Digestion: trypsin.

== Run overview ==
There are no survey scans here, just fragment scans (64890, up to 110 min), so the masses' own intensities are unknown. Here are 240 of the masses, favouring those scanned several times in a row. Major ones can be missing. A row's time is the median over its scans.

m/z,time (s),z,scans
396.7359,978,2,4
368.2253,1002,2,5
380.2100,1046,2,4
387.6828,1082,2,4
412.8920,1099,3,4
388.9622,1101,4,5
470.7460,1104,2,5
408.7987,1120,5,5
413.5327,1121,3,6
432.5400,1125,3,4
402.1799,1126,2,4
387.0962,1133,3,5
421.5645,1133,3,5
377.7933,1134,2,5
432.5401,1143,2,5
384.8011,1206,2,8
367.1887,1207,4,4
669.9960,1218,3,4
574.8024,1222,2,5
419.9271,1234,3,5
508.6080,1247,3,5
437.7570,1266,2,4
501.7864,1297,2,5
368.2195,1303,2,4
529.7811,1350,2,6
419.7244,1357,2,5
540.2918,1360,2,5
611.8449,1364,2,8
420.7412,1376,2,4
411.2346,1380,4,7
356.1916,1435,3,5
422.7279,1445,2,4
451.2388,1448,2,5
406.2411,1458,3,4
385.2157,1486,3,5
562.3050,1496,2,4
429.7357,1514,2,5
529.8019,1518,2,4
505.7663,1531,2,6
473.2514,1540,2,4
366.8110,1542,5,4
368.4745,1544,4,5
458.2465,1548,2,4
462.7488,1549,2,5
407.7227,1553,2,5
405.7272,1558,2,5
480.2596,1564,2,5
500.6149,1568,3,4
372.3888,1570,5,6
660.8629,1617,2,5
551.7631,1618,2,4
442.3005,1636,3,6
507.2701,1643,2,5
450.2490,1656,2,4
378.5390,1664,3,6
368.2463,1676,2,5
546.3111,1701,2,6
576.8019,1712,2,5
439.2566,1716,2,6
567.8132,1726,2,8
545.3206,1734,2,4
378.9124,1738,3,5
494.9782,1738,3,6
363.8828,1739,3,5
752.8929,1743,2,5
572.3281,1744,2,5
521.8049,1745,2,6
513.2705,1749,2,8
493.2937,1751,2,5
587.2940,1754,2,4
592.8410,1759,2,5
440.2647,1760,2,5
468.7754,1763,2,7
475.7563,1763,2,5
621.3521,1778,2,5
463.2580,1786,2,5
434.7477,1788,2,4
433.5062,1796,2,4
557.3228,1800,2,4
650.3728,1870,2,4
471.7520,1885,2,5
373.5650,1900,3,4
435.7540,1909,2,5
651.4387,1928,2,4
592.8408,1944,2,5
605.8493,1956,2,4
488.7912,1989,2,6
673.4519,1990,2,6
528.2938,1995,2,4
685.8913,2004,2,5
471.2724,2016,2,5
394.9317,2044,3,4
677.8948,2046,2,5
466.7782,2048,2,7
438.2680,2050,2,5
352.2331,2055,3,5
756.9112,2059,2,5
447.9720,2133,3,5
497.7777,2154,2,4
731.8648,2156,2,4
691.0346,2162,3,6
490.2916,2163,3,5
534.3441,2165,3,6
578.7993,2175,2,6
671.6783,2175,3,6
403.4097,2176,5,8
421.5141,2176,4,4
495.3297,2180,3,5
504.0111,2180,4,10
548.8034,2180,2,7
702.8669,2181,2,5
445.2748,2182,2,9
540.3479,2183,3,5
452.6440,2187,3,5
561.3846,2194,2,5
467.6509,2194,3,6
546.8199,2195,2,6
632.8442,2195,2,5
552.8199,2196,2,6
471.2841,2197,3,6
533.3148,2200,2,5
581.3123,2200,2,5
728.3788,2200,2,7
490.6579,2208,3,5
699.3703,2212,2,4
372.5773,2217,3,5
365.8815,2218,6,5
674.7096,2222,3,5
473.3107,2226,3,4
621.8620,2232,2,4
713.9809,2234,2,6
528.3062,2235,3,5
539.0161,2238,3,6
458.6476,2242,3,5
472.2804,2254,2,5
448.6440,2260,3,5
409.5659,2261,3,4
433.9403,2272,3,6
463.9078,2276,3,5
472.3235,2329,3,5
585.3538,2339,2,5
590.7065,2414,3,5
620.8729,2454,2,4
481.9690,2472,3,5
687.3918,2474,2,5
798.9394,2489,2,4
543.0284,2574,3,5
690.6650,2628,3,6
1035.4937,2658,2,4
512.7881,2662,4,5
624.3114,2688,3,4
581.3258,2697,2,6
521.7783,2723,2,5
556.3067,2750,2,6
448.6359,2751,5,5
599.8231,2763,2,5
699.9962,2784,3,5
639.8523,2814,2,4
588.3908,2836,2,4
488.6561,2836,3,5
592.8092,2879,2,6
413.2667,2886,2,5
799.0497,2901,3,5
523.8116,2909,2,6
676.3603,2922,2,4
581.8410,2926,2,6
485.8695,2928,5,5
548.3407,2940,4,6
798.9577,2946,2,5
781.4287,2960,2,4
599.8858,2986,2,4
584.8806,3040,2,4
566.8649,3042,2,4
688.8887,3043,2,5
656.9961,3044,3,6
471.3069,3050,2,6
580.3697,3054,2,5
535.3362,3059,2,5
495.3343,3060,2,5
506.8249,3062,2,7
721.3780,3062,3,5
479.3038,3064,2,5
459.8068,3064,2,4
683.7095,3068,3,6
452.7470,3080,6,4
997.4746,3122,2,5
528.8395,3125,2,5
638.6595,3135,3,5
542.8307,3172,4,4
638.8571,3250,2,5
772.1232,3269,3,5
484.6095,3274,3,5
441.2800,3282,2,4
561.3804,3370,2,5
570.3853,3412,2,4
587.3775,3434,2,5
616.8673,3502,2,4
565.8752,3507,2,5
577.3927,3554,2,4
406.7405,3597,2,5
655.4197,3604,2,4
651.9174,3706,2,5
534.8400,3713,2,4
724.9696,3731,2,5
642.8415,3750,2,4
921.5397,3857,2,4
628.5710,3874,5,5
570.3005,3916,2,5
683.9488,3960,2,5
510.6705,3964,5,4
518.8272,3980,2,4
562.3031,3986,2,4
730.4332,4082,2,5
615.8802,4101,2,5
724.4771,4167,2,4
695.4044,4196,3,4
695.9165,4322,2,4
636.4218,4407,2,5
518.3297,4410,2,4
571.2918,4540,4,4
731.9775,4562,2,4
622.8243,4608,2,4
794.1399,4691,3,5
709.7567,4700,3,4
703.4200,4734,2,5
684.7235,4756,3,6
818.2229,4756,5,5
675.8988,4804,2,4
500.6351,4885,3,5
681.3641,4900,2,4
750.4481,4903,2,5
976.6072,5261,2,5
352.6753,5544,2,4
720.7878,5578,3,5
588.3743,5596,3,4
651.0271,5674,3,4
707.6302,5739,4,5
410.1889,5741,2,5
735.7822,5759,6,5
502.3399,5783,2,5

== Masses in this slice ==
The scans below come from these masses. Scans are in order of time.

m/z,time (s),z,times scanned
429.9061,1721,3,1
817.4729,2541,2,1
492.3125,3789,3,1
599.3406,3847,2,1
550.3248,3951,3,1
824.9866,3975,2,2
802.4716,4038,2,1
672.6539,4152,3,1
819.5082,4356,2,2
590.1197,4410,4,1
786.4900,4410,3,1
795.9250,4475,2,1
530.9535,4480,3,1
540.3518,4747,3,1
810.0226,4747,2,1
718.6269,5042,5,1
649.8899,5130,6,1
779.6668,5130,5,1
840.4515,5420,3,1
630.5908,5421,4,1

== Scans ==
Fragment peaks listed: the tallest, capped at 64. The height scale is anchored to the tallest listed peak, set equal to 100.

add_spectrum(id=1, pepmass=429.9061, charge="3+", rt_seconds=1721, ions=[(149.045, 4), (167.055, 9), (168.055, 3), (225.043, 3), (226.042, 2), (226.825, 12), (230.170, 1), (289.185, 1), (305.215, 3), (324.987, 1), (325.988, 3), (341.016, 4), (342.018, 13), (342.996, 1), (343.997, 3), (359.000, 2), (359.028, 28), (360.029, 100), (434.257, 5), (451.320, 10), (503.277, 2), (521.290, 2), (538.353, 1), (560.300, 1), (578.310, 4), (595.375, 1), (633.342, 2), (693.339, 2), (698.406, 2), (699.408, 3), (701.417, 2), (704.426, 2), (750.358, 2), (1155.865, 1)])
Top hit: [TMTpro]-ESGDGSK[TMTpro] [90%]
Assigned peaks: 289.185 y3-H2O^2, 305.215 whole tag, 434.257 b1, 451.320 y1, 503.277 b2-H2O, 521.290 b2, 538.353 y2, 560.300 b3-H2O, 578.310 b3, 595.375 y3, 693.339 b4, 750.358 b5

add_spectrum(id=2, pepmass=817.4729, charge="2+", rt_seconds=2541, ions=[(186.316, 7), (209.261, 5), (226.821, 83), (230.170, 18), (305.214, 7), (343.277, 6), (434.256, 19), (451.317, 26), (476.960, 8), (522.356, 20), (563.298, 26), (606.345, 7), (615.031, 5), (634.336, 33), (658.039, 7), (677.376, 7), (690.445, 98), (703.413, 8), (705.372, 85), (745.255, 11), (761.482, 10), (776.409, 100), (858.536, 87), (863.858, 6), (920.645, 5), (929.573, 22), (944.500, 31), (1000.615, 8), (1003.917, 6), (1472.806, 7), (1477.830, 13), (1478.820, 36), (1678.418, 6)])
Top hit: [TMTpro]-Q[Deamidated]EAAAPAPAAK[TMTpro] [99%]
Assigned peaks: 305.214 whole tag, 434.256 b1, 451.317 y1, 522.356 y2, 563.298 b2, 606.345 a3, 634.336 b3, 677.376 a4, 690.445 y4, 705.372 b4, 761.482 y5, 776.409 b5, 858.536 y6, 929.573 y7, 944.500 b7, 1000.615 y8

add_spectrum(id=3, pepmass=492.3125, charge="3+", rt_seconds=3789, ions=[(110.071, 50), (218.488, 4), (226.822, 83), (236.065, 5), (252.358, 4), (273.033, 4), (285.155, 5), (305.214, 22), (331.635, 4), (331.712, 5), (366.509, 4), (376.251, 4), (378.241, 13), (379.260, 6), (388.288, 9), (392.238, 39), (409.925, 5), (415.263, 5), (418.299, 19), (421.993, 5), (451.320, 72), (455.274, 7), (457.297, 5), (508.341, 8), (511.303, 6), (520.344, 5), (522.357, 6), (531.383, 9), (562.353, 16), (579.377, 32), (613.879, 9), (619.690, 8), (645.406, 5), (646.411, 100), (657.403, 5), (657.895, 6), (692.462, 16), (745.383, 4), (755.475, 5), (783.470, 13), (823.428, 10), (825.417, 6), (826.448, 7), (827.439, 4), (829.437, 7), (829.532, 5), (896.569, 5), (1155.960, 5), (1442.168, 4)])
Top hit: [TMTpro]-LLDHLQK[TMTpro] [99%]
Assigned peaks: 110.071 immonium H, 305.214 whole tag, 392.238 b4^2, 415.263 y4^2, 418.299 b1, 451.320 y1, 531.383 b2, 562.353 y2-NH3, 579.377 y2, 646.411 b3, 692.462 y3, 755.475 a4, 783.470 b4

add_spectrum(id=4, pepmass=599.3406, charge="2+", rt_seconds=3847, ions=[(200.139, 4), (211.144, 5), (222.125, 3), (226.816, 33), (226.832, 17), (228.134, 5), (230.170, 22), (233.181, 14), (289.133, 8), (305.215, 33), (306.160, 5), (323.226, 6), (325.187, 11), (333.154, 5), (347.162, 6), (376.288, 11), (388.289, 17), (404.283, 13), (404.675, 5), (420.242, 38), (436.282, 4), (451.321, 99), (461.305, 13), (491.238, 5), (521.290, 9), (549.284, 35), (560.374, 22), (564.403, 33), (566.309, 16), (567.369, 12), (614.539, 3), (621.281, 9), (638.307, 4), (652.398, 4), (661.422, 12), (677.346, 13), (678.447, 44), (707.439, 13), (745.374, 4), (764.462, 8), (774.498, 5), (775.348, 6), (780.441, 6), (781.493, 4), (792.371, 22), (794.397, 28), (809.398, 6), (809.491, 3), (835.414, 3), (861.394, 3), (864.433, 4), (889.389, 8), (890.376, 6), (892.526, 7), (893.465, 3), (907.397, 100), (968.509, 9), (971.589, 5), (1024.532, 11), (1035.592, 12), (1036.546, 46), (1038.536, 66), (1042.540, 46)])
Top hit: [TMTpro]-VGVFGQMR [90%]
Assigned peaks: 289.133 y2-NH3, 305.215 whole tag, 306.160 y2, 376.288 a1, 404.283 b1, 461.305 b2, 491.238 y4, 560.374 b3, 621.281 y5-NH3, 638.307 y5, 707.439 b4, 764.462 b5, 794.397 y7, 892.526 b6
Likely interfering peptide: [TMTpro]-DEQDDPLNLK[TMTpro]/3 at m/z 599.00, with 451.321 y1, 549.284 b2, 564.403 y2, 677.346 b3, 678.447 y3, 792.371 b4, 907.397 b5

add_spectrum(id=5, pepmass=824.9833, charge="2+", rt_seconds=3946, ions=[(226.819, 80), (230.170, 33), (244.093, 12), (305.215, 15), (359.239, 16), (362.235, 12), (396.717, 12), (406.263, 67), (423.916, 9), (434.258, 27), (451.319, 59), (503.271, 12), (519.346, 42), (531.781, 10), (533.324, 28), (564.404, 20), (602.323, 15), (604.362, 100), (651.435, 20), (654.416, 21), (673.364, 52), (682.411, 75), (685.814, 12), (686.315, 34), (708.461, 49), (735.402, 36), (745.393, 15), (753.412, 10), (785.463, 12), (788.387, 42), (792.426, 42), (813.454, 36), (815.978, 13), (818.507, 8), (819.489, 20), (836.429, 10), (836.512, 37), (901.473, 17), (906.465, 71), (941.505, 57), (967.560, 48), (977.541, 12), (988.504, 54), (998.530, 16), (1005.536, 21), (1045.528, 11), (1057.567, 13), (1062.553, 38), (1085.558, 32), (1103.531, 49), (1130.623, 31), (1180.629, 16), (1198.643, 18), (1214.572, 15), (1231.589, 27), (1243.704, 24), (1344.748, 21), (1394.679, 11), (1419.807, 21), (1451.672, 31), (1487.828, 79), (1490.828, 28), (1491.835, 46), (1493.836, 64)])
Top hit: [TMTpro]-TLYMQGSLK[TMTpro] [99%]
Assigned peaks: 305.215 whole tag, 406.263 b1, 451.319 y1, 519.346 b2, 564.404 y2, 651.435 y3, 654.416 a3, 682.411 b3, 708.461 y4, 813.454 b4, 815.978 precursor-H2O^2, 818.507 y5-H2O, 819.489 y5-NH3, 836.512 y5, 941.505 b5, 967.560 y6, 998.530 b6, 1057.567 a7, 1085.558 b7, 1130.623 y7, 1180.629 b8-H2O, 1198.643 b8, 1243.704 y8

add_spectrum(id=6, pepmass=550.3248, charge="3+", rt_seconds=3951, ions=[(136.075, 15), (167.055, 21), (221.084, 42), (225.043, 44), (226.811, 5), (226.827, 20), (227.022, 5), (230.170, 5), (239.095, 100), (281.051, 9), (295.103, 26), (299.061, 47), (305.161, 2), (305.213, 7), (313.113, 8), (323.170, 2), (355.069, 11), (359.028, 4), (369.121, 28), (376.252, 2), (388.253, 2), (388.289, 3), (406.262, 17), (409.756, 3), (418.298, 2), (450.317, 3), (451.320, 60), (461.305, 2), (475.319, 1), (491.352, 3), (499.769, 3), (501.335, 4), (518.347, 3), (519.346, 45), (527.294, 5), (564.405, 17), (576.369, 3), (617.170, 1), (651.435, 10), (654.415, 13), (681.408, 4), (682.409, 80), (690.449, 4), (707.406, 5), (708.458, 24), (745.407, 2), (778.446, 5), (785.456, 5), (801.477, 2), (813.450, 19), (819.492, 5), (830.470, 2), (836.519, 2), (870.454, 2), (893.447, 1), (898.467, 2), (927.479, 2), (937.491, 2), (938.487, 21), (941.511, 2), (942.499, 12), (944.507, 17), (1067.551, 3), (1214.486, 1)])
Same neutral mass as scan 5, in a different charge state and at about the same time. Recurring here: scan 5's b3, b4, b5, y1, y2, y3, y4 and y5.
Top hit: [TMTpro]-TLYMQGSLK[TMTpro] [99%]
Assigned peaks: 136.075 immonium Y, 305.213 whole tag, 406.262 b1, 409.756 y5-H2O^2, 451.320 y1, 491.352 a2, 501.335 b2-H2O, 519.346 b2, 564.405 y2, 651.435 y3, 654.415 a3, 682.409 b3, 690.449 y4-H2O, 708.458 y4, 785.456 a4, 813.450 b4, 819.492 y5-NH3, 836.519 y5, 941.511 b5, 1067.551 b7-H2O

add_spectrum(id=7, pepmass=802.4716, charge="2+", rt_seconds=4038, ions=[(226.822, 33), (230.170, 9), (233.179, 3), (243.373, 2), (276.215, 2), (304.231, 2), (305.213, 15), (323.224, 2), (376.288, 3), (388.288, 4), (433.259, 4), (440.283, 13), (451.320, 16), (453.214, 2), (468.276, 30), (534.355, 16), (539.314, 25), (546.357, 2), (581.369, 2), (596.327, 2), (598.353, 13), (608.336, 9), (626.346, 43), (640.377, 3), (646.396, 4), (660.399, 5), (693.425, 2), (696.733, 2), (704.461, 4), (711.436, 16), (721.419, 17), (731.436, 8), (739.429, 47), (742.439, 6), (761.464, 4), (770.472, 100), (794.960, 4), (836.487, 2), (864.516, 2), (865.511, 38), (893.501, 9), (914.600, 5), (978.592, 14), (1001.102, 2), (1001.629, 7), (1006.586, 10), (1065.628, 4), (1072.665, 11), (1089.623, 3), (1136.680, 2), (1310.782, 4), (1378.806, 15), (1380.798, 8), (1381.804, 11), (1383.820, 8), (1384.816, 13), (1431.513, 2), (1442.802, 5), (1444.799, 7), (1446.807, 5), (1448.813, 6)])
Top hit: [TMTpro]-YASLPGIM[Oxidation]K[TMTpro] [99%]
Assigned peaks: 305.213 whole tag, 433.259 y5^2, 440.283 a1, 451.320 y1, 468.276 b1, 534.355 y2-CH4SO, 539.314 b2, 598.353 y2, 608.336 b3-H2O, 626.346 b3, 693.425 y3-H2O, 704.461 y4-CH4SO, 711.436 y3, 721.419 b4-H2O, 739.429 b4, 770.472 precursor-CH4SO^2, 836.487 b5, 865.511 y5, 893.501 b6, 914.600 y6-CH4SO, 978.592 y6, 1001.629 y7-CH4SO, 1006.586 b7, 1065.628 y7, 1072.665 y8-CH4SO, 1089.623 b8-CH4SO

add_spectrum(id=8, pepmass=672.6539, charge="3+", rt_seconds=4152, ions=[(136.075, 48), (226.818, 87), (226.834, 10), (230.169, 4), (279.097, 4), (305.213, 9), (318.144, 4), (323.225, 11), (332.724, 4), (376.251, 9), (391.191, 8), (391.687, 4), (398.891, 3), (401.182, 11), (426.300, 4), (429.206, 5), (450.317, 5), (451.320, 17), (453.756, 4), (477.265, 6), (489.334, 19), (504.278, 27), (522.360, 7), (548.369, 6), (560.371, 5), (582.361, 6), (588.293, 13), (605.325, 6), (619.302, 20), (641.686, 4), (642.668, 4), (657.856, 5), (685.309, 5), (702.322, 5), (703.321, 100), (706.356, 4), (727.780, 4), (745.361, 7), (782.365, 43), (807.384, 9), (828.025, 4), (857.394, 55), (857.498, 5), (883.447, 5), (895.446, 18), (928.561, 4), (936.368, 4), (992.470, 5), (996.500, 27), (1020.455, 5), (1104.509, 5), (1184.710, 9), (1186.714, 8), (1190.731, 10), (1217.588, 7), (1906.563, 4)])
Top hit: [TMTpro]-DGE[Dehydrated]DPGYTLYDLSER [75%]; else [TMTpro]-D[Dehydrated]GEDPGYTLYDLSER [10%]
Assigned peaks, assuming the first: 136.075 immonium Y, 279.097 internal-YD, 305.213 whole tag, 318.144 internal-PGY, 391.191 y3, 391.687 y6^2, 477.265 b2, 504.278 y4, 588.293 b3, 619.302 y5, 685.309 b4-H2O, 703.321 b4, 782.365 y6, 857.394 b6, 895.446 y7, 996.500 y8, 1020.455 b7

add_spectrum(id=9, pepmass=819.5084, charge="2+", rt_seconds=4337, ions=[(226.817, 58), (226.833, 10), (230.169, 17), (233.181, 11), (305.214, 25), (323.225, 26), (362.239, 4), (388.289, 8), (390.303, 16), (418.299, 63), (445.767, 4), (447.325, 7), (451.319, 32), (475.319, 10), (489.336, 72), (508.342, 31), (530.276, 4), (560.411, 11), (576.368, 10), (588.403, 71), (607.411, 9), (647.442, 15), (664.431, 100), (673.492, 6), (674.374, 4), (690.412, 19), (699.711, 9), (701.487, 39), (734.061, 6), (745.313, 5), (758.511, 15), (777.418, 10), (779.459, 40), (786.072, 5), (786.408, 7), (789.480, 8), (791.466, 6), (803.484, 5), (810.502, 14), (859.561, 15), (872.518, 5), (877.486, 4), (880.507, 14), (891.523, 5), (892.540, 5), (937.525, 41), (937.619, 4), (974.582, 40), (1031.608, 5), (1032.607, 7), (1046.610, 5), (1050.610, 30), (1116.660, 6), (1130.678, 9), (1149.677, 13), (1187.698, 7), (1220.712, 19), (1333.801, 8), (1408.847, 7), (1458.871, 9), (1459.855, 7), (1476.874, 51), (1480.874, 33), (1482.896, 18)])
Top hit: [TMTpro]-LAVLGTN[Deamidated]GVGK[TMTpro] [99%]
Assigned peaks: 305.214 whole tag, 390.303 a1, 418.299 b1, 451.319 y1, 489.336 b2, 508.342 y2, 560.411 a3, 588.403 b3, 607.411 y3, 664.431 y4, 673.492 a4, 701.487 b4, 758.511 b5, 779.459 y5, 810.502 precursor-H2O^2, 859.561 b6, 880.507 y6, 937.525 y7, 974.582 b7, 1031.608 b8, 1032.607 y8-H2O, 1050.610 y8, 1130.678 b9, 1149.677 y9, 1187.698 b10, 1220.712 y10

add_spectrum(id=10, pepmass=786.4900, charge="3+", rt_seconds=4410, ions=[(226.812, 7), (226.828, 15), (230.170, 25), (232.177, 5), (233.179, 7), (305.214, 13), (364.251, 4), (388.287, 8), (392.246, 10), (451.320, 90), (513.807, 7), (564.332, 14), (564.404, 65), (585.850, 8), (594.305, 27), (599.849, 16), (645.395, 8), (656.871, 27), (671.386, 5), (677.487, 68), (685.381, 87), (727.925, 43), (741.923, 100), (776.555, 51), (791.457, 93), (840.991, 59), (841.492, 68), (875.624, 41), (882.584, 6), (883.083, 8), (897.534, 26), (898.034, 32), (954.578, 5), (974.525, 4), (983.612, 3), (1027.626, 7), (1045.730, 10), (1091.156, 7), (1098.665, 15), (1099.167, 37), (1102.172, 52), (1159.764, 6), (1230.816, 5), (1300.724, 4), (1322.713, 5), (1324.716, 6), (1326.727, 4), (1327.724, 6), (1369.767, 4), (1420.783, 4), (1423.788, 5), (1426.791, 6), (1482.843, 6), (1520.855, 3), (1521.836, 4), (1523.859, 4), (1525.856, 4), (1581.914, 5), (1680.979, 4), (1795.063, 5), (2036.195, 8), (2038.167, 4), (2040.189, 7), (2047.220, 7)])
Top hit: [TMTpro]-SSDK[TMTpro]TANGIVVLIK[TMTpro] [99%]
Assigned peaks: 305.214 whole tag, 364.251 a1, 392.246 b1, 451.320 y1, 513.807 b4^2, 564.332 b5^2, 564.404 y2, 594.305 b3, 599.849 b6^2, 656.871 b7^2, 677.487 y3, 685.381 b8^2, 741.923 b9^2, 776.555 y4, 791.457 b10^2, 840.991 b11^2, 841.492 b11^2 M+1, 875.624 y5, 882.584 y11^2, 883.083 y11^2 M+1, 897.534 b12^2, 898.034 b12^2 M+1, 983.612 y13^2, 1045.730 y7, 1159.764 y8, 1230.816 y9, 1369.767 b8, 1482.843 b9, 1581.914 b10, 1680.979 b11

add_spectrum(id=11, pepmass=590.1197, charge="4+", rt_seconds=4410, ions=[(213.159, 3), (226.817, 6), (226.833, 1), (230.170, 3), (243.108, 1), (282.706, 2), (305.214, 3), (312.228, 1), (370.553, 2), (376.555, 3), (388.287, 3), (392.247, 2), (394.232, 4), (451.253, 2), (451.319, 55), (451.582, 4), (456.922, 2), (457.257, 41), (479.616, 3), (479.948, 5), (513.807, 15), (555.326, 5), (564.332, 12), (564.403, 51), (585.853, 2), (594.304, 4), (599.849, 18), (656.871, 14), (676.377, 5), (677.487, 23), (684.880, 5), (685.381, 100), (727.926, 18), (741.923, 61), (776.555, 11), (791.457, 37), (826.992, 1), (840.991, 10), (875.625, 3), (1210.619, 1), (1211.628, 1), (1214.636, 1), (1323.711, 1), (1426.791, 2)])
Same neutral mass as scan 10, at another charge and at about the same time. Recurring here: scan 10's b9^2, b10^2, b11^2, y1, y2, y3, y4 and y5.
Top hit: [TMTpro]-SSDK[TMTpro]TANGIVVLIK[TMTpro] [99%]
Assigned peaks: 213.159 internal-IV, 243.108 internal-ANG, 282.706 y2^2, 305.214 whole tag, 312.228 internal-IVV, 392.247 b1, 451.319 y1, 513.807 b4^2, 555.326 b5-H2O^2, 564.332 b5^2, 564.403 y2, 594.304 b3, 599.849 b6^2, 656.871 b7^2, 676.377 b8-H2O^2, 677.487 y3, 685.381 b8^2, 741.923 b9^2, 776.555 y4, 791.457 b10^2, 840.991 b11^2, 875.625 y5

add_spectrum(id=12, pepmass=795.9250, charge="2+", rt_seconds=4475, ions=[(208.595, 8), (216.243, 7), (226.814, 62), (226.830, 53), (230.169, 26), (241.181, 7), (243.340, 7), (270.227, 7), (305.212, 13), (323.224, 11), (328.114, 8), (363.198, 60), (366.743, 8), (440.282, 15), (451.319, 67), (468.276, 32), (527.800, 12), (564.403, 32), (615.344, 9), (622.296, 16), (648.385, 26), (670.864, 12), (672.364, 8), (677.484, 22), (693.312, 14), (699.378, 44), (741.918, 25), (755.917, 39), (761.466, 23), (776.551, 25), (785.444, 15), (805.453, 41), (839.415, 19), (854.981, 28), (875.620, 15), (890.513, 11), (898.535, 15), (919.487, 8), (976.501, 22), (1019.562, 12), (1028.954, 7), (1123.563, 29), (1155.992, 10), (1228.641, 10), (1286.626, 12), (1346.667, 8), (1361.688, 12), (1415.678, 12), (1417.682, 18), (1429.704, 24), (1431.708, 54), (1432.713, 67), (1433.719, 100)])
Top hit: [TMTpro]-YFGLLSQDSTR [99%]
Assigned peaks: 305.212 whole tag, 363.198 y3, 440.282 a1, 468.276 b1, 615.344 b2, 672.364 b3, 693.312 y6, 785.444 b4, 898.535 b5, 919.487 y8, 976.501 y9, 1123.563 y10, 1228.641 b8

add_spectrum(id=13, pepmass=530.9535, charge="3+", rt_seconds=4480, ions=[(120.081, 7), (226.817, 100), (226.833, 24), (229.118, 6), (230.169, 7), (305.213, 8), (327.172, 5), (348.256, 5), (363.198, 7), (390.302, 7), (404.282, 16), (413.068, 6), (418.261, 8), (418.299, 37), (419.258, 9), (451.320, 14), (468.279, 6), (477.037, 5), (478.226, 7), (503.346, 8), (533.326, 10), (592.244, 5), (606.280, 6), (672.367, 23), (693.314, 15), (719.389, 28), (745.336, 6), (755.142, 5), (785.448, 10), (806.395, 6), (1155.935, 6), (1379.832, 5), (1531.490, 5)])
Same neutral mass as scan 12, in a different charge state and at about the same time. The peaks in common include scan 12's b1, b3, b4, y3 and y6.
Top hit: [TMTpro]-YFGLLSQDSTR [99%]
Assigned peaks: 120.081 immonium F, 305.213 whole tag, 363.198 y3, 468.279 b1, 478.226 y4, 606.280 y5, 672.367 b3, 693.314 y6, 785.448 b4, 806.395 y7

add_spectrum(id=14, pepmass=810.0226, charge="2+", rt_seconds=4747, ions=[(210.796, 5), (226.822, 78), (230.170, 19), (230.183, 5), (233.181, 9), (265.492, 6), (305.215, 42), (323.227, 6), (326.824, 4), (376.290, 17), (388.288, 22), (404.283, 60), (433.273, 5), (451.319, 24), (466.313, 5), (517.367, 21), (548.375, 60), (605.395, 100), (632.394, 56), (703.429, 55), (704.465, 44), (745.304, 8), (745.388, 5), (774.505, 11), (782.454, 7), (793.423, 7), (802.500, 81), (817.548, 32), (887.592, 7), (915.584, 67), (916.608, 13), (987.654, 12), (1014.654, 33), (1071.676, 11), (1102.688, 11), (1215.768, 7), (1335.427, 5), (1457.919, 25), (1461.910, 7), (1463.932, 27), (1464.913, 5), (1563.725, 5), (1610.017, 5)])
Top hit: [TMTpro]-VIDAVIVGPK[TMTpro] [99%]
Assigned peaks: 305.215 whole tag, 376.290 a1, 404.283 b1, 451.319 y1, 517.367 b2, 548.375 y2, 605.395 y3, 632.394 b3, 703.429 b4, 704.465 y4, 774.505 a5, 802.500 b5, 817.548 y5, 887.592 a6, 915.584 b6, 916.608 y6, 987.654 y7, 1014.654 b7, 1071.676 b8, 1102.688 y8, 1215.768 y9

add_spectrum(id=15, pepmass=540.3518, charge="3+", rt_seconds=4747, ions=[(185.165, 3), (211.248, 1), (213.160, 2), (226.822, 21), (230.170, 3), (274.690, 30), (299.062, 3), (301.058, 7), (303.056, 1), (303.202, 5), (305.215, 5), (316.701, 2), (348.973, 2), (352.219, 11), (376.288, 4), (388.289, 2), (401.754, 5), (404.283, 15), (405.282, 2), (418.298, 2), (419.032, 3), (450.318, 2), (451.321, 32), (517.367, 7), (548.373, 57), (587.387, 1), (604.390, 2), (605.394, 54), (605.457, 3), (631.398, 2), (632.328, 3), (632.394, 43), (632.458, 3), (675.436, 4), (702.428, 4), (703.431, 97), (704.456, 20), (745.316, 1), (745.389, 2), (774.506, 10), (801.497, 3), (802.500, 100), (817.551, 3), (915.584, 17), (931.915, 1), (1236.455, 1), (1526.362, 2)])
The same neutral mass as scan 14, at another charge and at about the same time. Recurring here: scan 14's b3, b4, b5, b6, y1, y2, y3 and y5.
Top hit: [TMTpro]-VIDAVIVGPK[TMTpro] [99%]
Assigned peaks: 185.165 internal-VI-CO, 213.160 internal-VI, 274.690 y2^2, 303.202 y3^2, 305.215 whole tag, 376.288 a1, 404.283 b1, 451.321 y1, 517.367 b2, 548.373 y2, 587.387 y3-H2O, 605.394 y3, 632.394 b3, 675.436 a4, 703.431 b4, 774.506 a5, 802.500 b5, 817.551 y5, 915.584 b6

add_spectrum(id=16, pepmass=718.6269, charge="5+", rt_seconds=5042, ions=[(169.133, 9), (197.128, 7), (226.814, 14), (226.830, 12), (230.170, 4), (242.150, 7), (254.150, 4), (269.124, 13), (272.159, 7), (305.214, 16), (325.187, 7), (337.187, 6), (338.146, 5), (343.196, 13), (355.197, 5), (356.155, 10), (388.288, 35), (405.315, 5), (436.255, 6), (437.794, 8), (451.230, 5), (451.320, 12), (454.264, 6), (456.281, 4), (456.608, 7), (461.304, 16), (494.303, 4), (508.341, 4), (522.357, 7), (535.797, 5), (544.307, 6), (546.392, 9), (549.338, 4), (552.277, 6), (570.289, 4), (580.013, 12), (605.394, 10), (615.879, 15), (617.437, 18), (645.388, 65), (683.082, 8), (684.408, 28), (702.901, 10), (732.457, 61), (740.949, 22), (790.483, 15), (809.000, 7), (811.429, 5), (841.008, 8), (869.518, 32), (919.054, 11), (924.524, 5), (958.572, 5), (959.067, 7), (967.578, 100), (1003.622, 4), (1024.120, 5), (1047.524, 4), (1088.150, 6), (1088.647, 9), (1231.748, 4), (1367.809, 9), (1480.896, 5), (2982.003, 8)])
Top hit: ADIK[TMTpro]PGNSLTLGAIPVGTVIHNIELRPGK[TMTpro] [99%]
Assigned peaks: 169.133 internal-PV-CO, 197.128 internal-PV, 242.150 internal-LGA, 254.150 internal-PVG, 269.124 internal-PGN, 272.159 a3, 305.214 whole tag, 343.196 internal-TLGA, 355.197 internal-PVGT, 356.155 internal-PGNS, 437.794 y5^2, 451.320 y1, 454.264 internal-PVGTV, 456.608 y9^3, 494.303 y10^3, 508.341 y2, 535.797 b8-NH3^2, 544.307 b8^2, 546.392 internal-IK[TMTpro], 570.289 internal-PGNSLT, 580.013 y13^3, 605.394 y3, 615.879 y8^2, 645.388 y15^3, 683.082 y16^3, 684.408 y9^2, 732.457 b4, 740.949 y10^2, 790.483 y11^2, 841.008 y12^2, 869.518 y13^2, 919.054 y14^2, 958.572 y15-H2O^2, 959.067 y15-NH3^2, 967.578 y15^2, 1003.622 y6, 1024.120 y16^2, 1088.150 y18^2, 1088.647 y18^2 M+1, 1367.809 y9, 1480.896 y10

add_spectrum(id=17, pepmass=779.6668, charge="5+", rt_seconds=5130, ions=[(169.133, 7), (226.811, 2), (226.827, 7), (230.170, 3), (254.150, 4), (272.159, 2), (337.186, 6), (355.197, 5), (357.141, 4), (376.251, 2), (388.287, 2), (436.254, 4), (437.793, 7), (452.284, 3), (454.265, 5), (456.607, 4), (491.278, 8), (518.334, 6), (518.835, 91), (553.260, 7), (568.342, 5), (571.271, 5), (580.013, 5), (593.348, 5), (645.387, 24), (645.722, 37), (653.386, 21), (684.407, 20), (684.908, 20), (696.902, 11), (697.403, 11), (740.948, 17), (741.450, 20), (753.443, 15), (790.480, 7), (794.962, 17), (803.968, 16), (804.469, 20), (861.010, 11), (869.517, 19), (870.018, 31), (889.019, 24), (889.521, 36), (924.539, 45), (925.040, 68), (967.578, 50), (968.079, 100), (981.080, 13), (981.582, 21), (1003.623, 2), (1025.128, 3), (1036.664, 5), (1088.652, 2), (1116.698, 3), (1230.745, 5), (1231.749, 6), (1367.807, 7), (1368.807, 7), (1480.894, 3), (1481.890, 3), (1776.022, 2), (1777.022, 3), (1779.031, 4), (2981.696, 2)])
Relative to scan 16, this peptide measures about 305.20 Da heavier. Recurring here: scan 16's y9^3, y10, y10^2, y11^2, y13^2, y13^3, y15^2 and y15^3. Shifted by that mass, divided by the ion's charge: scan 16's b8^2 to 696.902.
Top hit: [TMTpro]-ADIK[TMTpro]PGN[Deamidated]SLTLGAIPVGTVIHNIELRPGK[TMTpro] [95%]
Assigned peaks: 254.150 internal-PVG, 272.159 internal-TLG, 355.197 internal-PVGT, 357.141 internal-PGN[Deamidated]S, 376.251 b1, 437.793 y5^2, 454.265 internal-PVGTV, 456.607 y9^3, 491.278 b2, 518.835 b4^2, 571.271 internal-PGN[Deamidated]SLT, 580.013 y13^3, 645.387 y15^3, 645.722 y15^3 M+1, 653.386 b7^2, 684.407 y9^2, 684.908 y9^2 M+1, 696.902 b8^2, 697.403 b8^2 M+1, 740.948 y10^2, 741.450 y10^2 M+1, 753.443 b9^2, 790.480 y11^2, 794.962 b10-H2O^2, 803.968 b10^2, 804.469 b10^2 M+1, 861.010 y13-NH3^2, 869.517 y13^2, 870.018 y13^2 M+1, 889.019 b12^2, 889.521 b12^2 M+1, 924.539 b13^2, 925.040 b13^2 M+1, 967.578 y15^2, 968.079 y15^2 M+1, 981.080 b14^2, 981.582 b14^2 M+1, 1003.623 y6, 1036.664 b4, 1116.698 y7, 1230.745 y8, 1231.749 y8 M+1, 1367.807 y9, 1368.807 y9 M+1, 1480.894 y10, 1481.890 y10 M+1, 1777.022 b12

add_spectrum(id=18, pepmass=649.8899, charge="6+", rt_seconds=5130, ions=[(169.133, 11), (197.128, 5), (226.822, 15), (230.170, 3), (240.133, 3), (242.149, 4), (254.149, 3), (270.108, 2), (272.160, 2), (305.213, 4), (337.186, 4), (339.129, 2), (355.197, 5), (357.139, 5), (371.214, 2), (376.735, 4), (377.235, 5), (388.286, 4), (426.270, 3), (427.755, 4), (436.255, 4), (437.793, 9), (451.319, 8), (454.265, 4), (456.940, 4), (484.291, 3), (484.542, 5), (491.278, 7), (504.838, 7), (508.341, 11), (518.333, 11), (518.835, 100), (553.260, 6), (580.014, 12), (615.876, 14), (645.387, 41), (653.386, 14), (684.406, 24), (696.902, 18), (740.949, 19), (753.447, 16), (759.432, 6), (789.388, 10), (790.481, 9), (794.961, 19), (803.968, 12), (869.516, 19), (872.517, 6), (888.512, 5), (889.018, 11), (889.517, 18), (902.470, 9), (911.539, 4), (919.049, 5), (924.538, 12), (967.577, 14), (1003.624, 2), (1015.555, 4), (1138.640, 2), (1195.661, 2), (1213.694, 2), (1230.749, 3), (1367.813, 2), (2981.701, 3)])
Same neutral mass as scan 17, in a different charge state and at about the same time. Shared peaks include that scan's y9, y9^2, y10^2, y11^2, y13^2, y13^3, y15^2 and y15^3.
Top hit: [TMTpro]-ADIK[TMTpro]PGN[Deamidated]SLTLGAIPVGTVIHNIELRPGK[TMTpro] [95%]
Assigned peaks: 169.133 internal-PV-CO, 197.128 internal-PV, 242.149 internal-LGA, 254.149 internal-PVG, 270.108 internal-PGN[Deamidated], 272.160 internal-TLG, 305.213 whole tag, 355.197 internal-PVGT, 357.139 internal-PGN[Deamidated]S, 437.793 y5^2, 451.319 y1, 454.265 internal-PVGTV, 491.278 b2, 508.341 y2, 518.835 b4^2, 580.014 y13^3, 615.876 y8^2, 645.387 y15^3, 653.386 b7^2, 684.406 y9^2, 696.902 b8^2, 740.949 y10^2, 753.447 b9^2, 790.481 y11^2, 794.961 b10-H2O^2, 803.968 b10^2, 869.516 y13^2, 889.018 b12^2, 889.517 b12^2 M+1, 919.049 y14^2, 924.538 b13^2, 967.577 y15^2, 1003.624 y6, 1230.749 y8, 1367.813 y9

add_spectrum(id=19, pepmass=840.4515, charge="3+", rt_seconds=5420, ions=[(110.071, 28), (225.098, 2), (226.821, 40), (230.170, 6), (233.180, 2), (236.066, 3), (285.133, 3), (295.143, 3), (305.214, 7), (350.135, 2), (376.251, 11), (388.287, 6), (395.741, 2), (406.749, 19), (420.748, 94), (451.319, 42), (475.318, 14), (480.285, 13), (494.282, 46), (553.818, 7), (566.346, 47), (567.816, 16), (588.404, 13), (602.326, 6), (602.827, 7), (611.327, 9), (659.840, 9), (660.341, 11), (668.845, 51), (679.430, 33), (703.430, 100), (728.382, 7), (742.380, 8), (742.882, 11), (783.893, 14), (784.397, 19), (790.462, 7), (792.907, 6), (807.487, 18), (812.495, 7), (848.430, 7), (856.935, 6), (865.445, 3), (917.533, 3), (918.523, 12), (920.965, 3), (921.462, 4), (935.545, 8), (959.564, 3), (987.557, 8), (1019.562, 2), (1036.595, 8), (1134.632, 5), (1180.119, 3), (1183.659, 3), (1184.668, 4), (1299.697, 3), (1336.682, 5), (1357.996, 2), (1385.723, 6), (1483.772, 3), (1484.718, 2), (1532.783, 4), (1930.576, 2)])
Top hit: [TMTpro]-AVLDHFFSDFTQQLDK[TMTpro] [99%]
Assigned peaks: 110.071 immonium H, 285.133 internal-HF, 295.143 internal-FF, 305.214 whole tag, 350.135 internal-FSD, 376.251 b1, 420.748 b5^2, 451.319 y1, 475.318 b2, 494.282 b6^2, 566.346 y2, 567.816 b7^2, 588.404 b3, 602.326 b8-H2O^2, 602.827 b8-H2O^2 M+1, 611.327 b8^2, 659.840 b9-H2O^2, 660.341 b9-H2O^2 M+1, 668.845 b9^2, 679.430 y3, 703.430 b4, 742.380 b10^2, 742.882 b10^2 M+1, 783.893 b11-H2O^2, 784.397 b11-H2O^2 M+1, 790.462 y4-NH3, 792.907 b11^2, 807.487 y4, 856.935 b12^2, 917.533 y5-H2O, 918.523 y5-NH3, 920.965 b13^2, 921.462 b13^2 M+1, 935.545 y5, 959.564 a6, 987.557 b6, 1019.562 y6-NH3, 1036.595 y6, 1134.632 b7, 1183.659 y7, 1184.668 y7 M+1, 1336.682 b9, 1385.723 y9, 1532.783 y10

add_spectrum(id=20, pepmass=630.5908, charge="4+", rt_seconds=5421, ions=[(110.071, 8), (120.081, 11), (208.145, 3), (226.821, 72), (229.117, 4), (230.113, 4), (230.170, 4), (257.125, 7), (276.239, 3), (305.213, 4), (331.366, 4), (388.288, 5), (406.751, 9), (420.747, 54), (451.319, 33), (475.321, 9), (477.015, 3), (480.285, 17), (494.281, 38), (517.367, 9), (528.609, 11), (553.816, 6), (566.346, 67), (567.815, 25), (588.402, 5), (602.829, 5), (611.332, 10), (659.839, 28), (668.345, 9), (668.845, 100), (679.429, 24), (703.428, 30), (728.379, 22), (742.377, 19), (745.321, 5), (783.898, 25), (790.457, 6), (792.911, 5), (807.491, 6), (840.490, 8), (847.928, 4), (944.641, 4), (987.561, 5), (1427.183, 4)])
The same neutral mass as scan 19, in a different charge state and at about the same time. Recurring here: that scan's b7^2, b8^2, b9^2, b10^2, y1, y2, y3 and y4.
Top hit: [TMTpro]-AVLDHFFSDFTQQLDK[TMTpro] [99%]
Assigned peaks: 110.071 immonium H, 120.081 immonium F, 229.117 internal-LD, 230.113 internal-TQ, 257.125 internal-QQ, 305.213 whole tag, 420.747 b5^2, 451.319 y1, 475.321 b2, 494.281 b6^2, 566.346 y2, 567.815 b7^2, 588.402 b3, 611.332 b8^2, 659.839 b9-H2O^2, 668.845 b9^2, 679.429 y3, 703.428 b4, 742.377 b10^2, 783.898 b11-H2O^2, 790.457 y4-NH3, 807.491 y4, 840.490 b5, 847.928 b12-H2O^2, 987.561 b6

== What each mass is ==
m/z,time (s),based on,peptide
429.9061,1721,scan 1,[TMTpro]-ESGDGSK[TMTpro]
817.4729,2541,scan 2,[TMTpro]-Q[Deamidated]EAAAPAPAAK[TMTpro]
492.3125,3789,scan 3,[TMTpro]-LLDHLQK[TMTpro]
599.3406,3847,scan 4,[TMTpro]-VGVFGQMR
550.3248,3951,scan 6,[TMTpro]-TLYMQGSLK[TMTpro]
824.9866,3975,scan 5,[TMTpro]-TLYMQGSLK[TMTpro]
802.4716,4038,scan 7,[TMTpro]-YASLPGIM[Oxidation]K[TMTpro]
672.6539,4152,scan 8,[TMTpro]-DGE[Dehydrated]DPGYTLYDLSER (site uncertain)
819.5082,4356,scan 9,[TMTpro]-LAVLGTN[Deamidated]GVGK[TMTpro]
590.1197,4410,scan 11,[TMTpro]-SSDK[TMTpro]TANGIVVLIK[TMTpro]
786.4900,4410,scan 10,[TMTpro]-SSDK[TMTpro]TANGIVVLIK[TMTpro]
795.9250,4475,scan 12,[TMTpro]-YFGLLSQDSTR
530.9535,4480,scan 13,[TMTpro]-YFGLLSQDSTR
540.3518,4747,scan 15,[TMTpro]-VIDAVIVGPK[TMTpro]
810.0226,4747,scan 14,[TMTpro]-VIDAVIVGPK[TMTpro]
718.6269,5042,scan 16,ADIK[TMTpro]PGNSLTLGAIPVGTVIHNIELRPGK[TMTpro]
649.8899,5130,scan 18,[TMTpro]-ADIK[TMTpro]PGN[Deamidated]SLTLGAIPVGTVIHNIELRPGK[TMTpro]
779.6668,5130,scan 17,[TMTpro]-ADIK[TMTpro]PGN[Deamidated]SLTLGAIPVGTVIHNIELRPGK[TMTpro]
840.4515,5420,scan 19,[TMTpro]-AVLDHFFSDFTQQLDK[TMTpro]
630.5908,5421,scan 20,[TMTpro]-AVLDHFFSDFTQQLDK[TMTpro]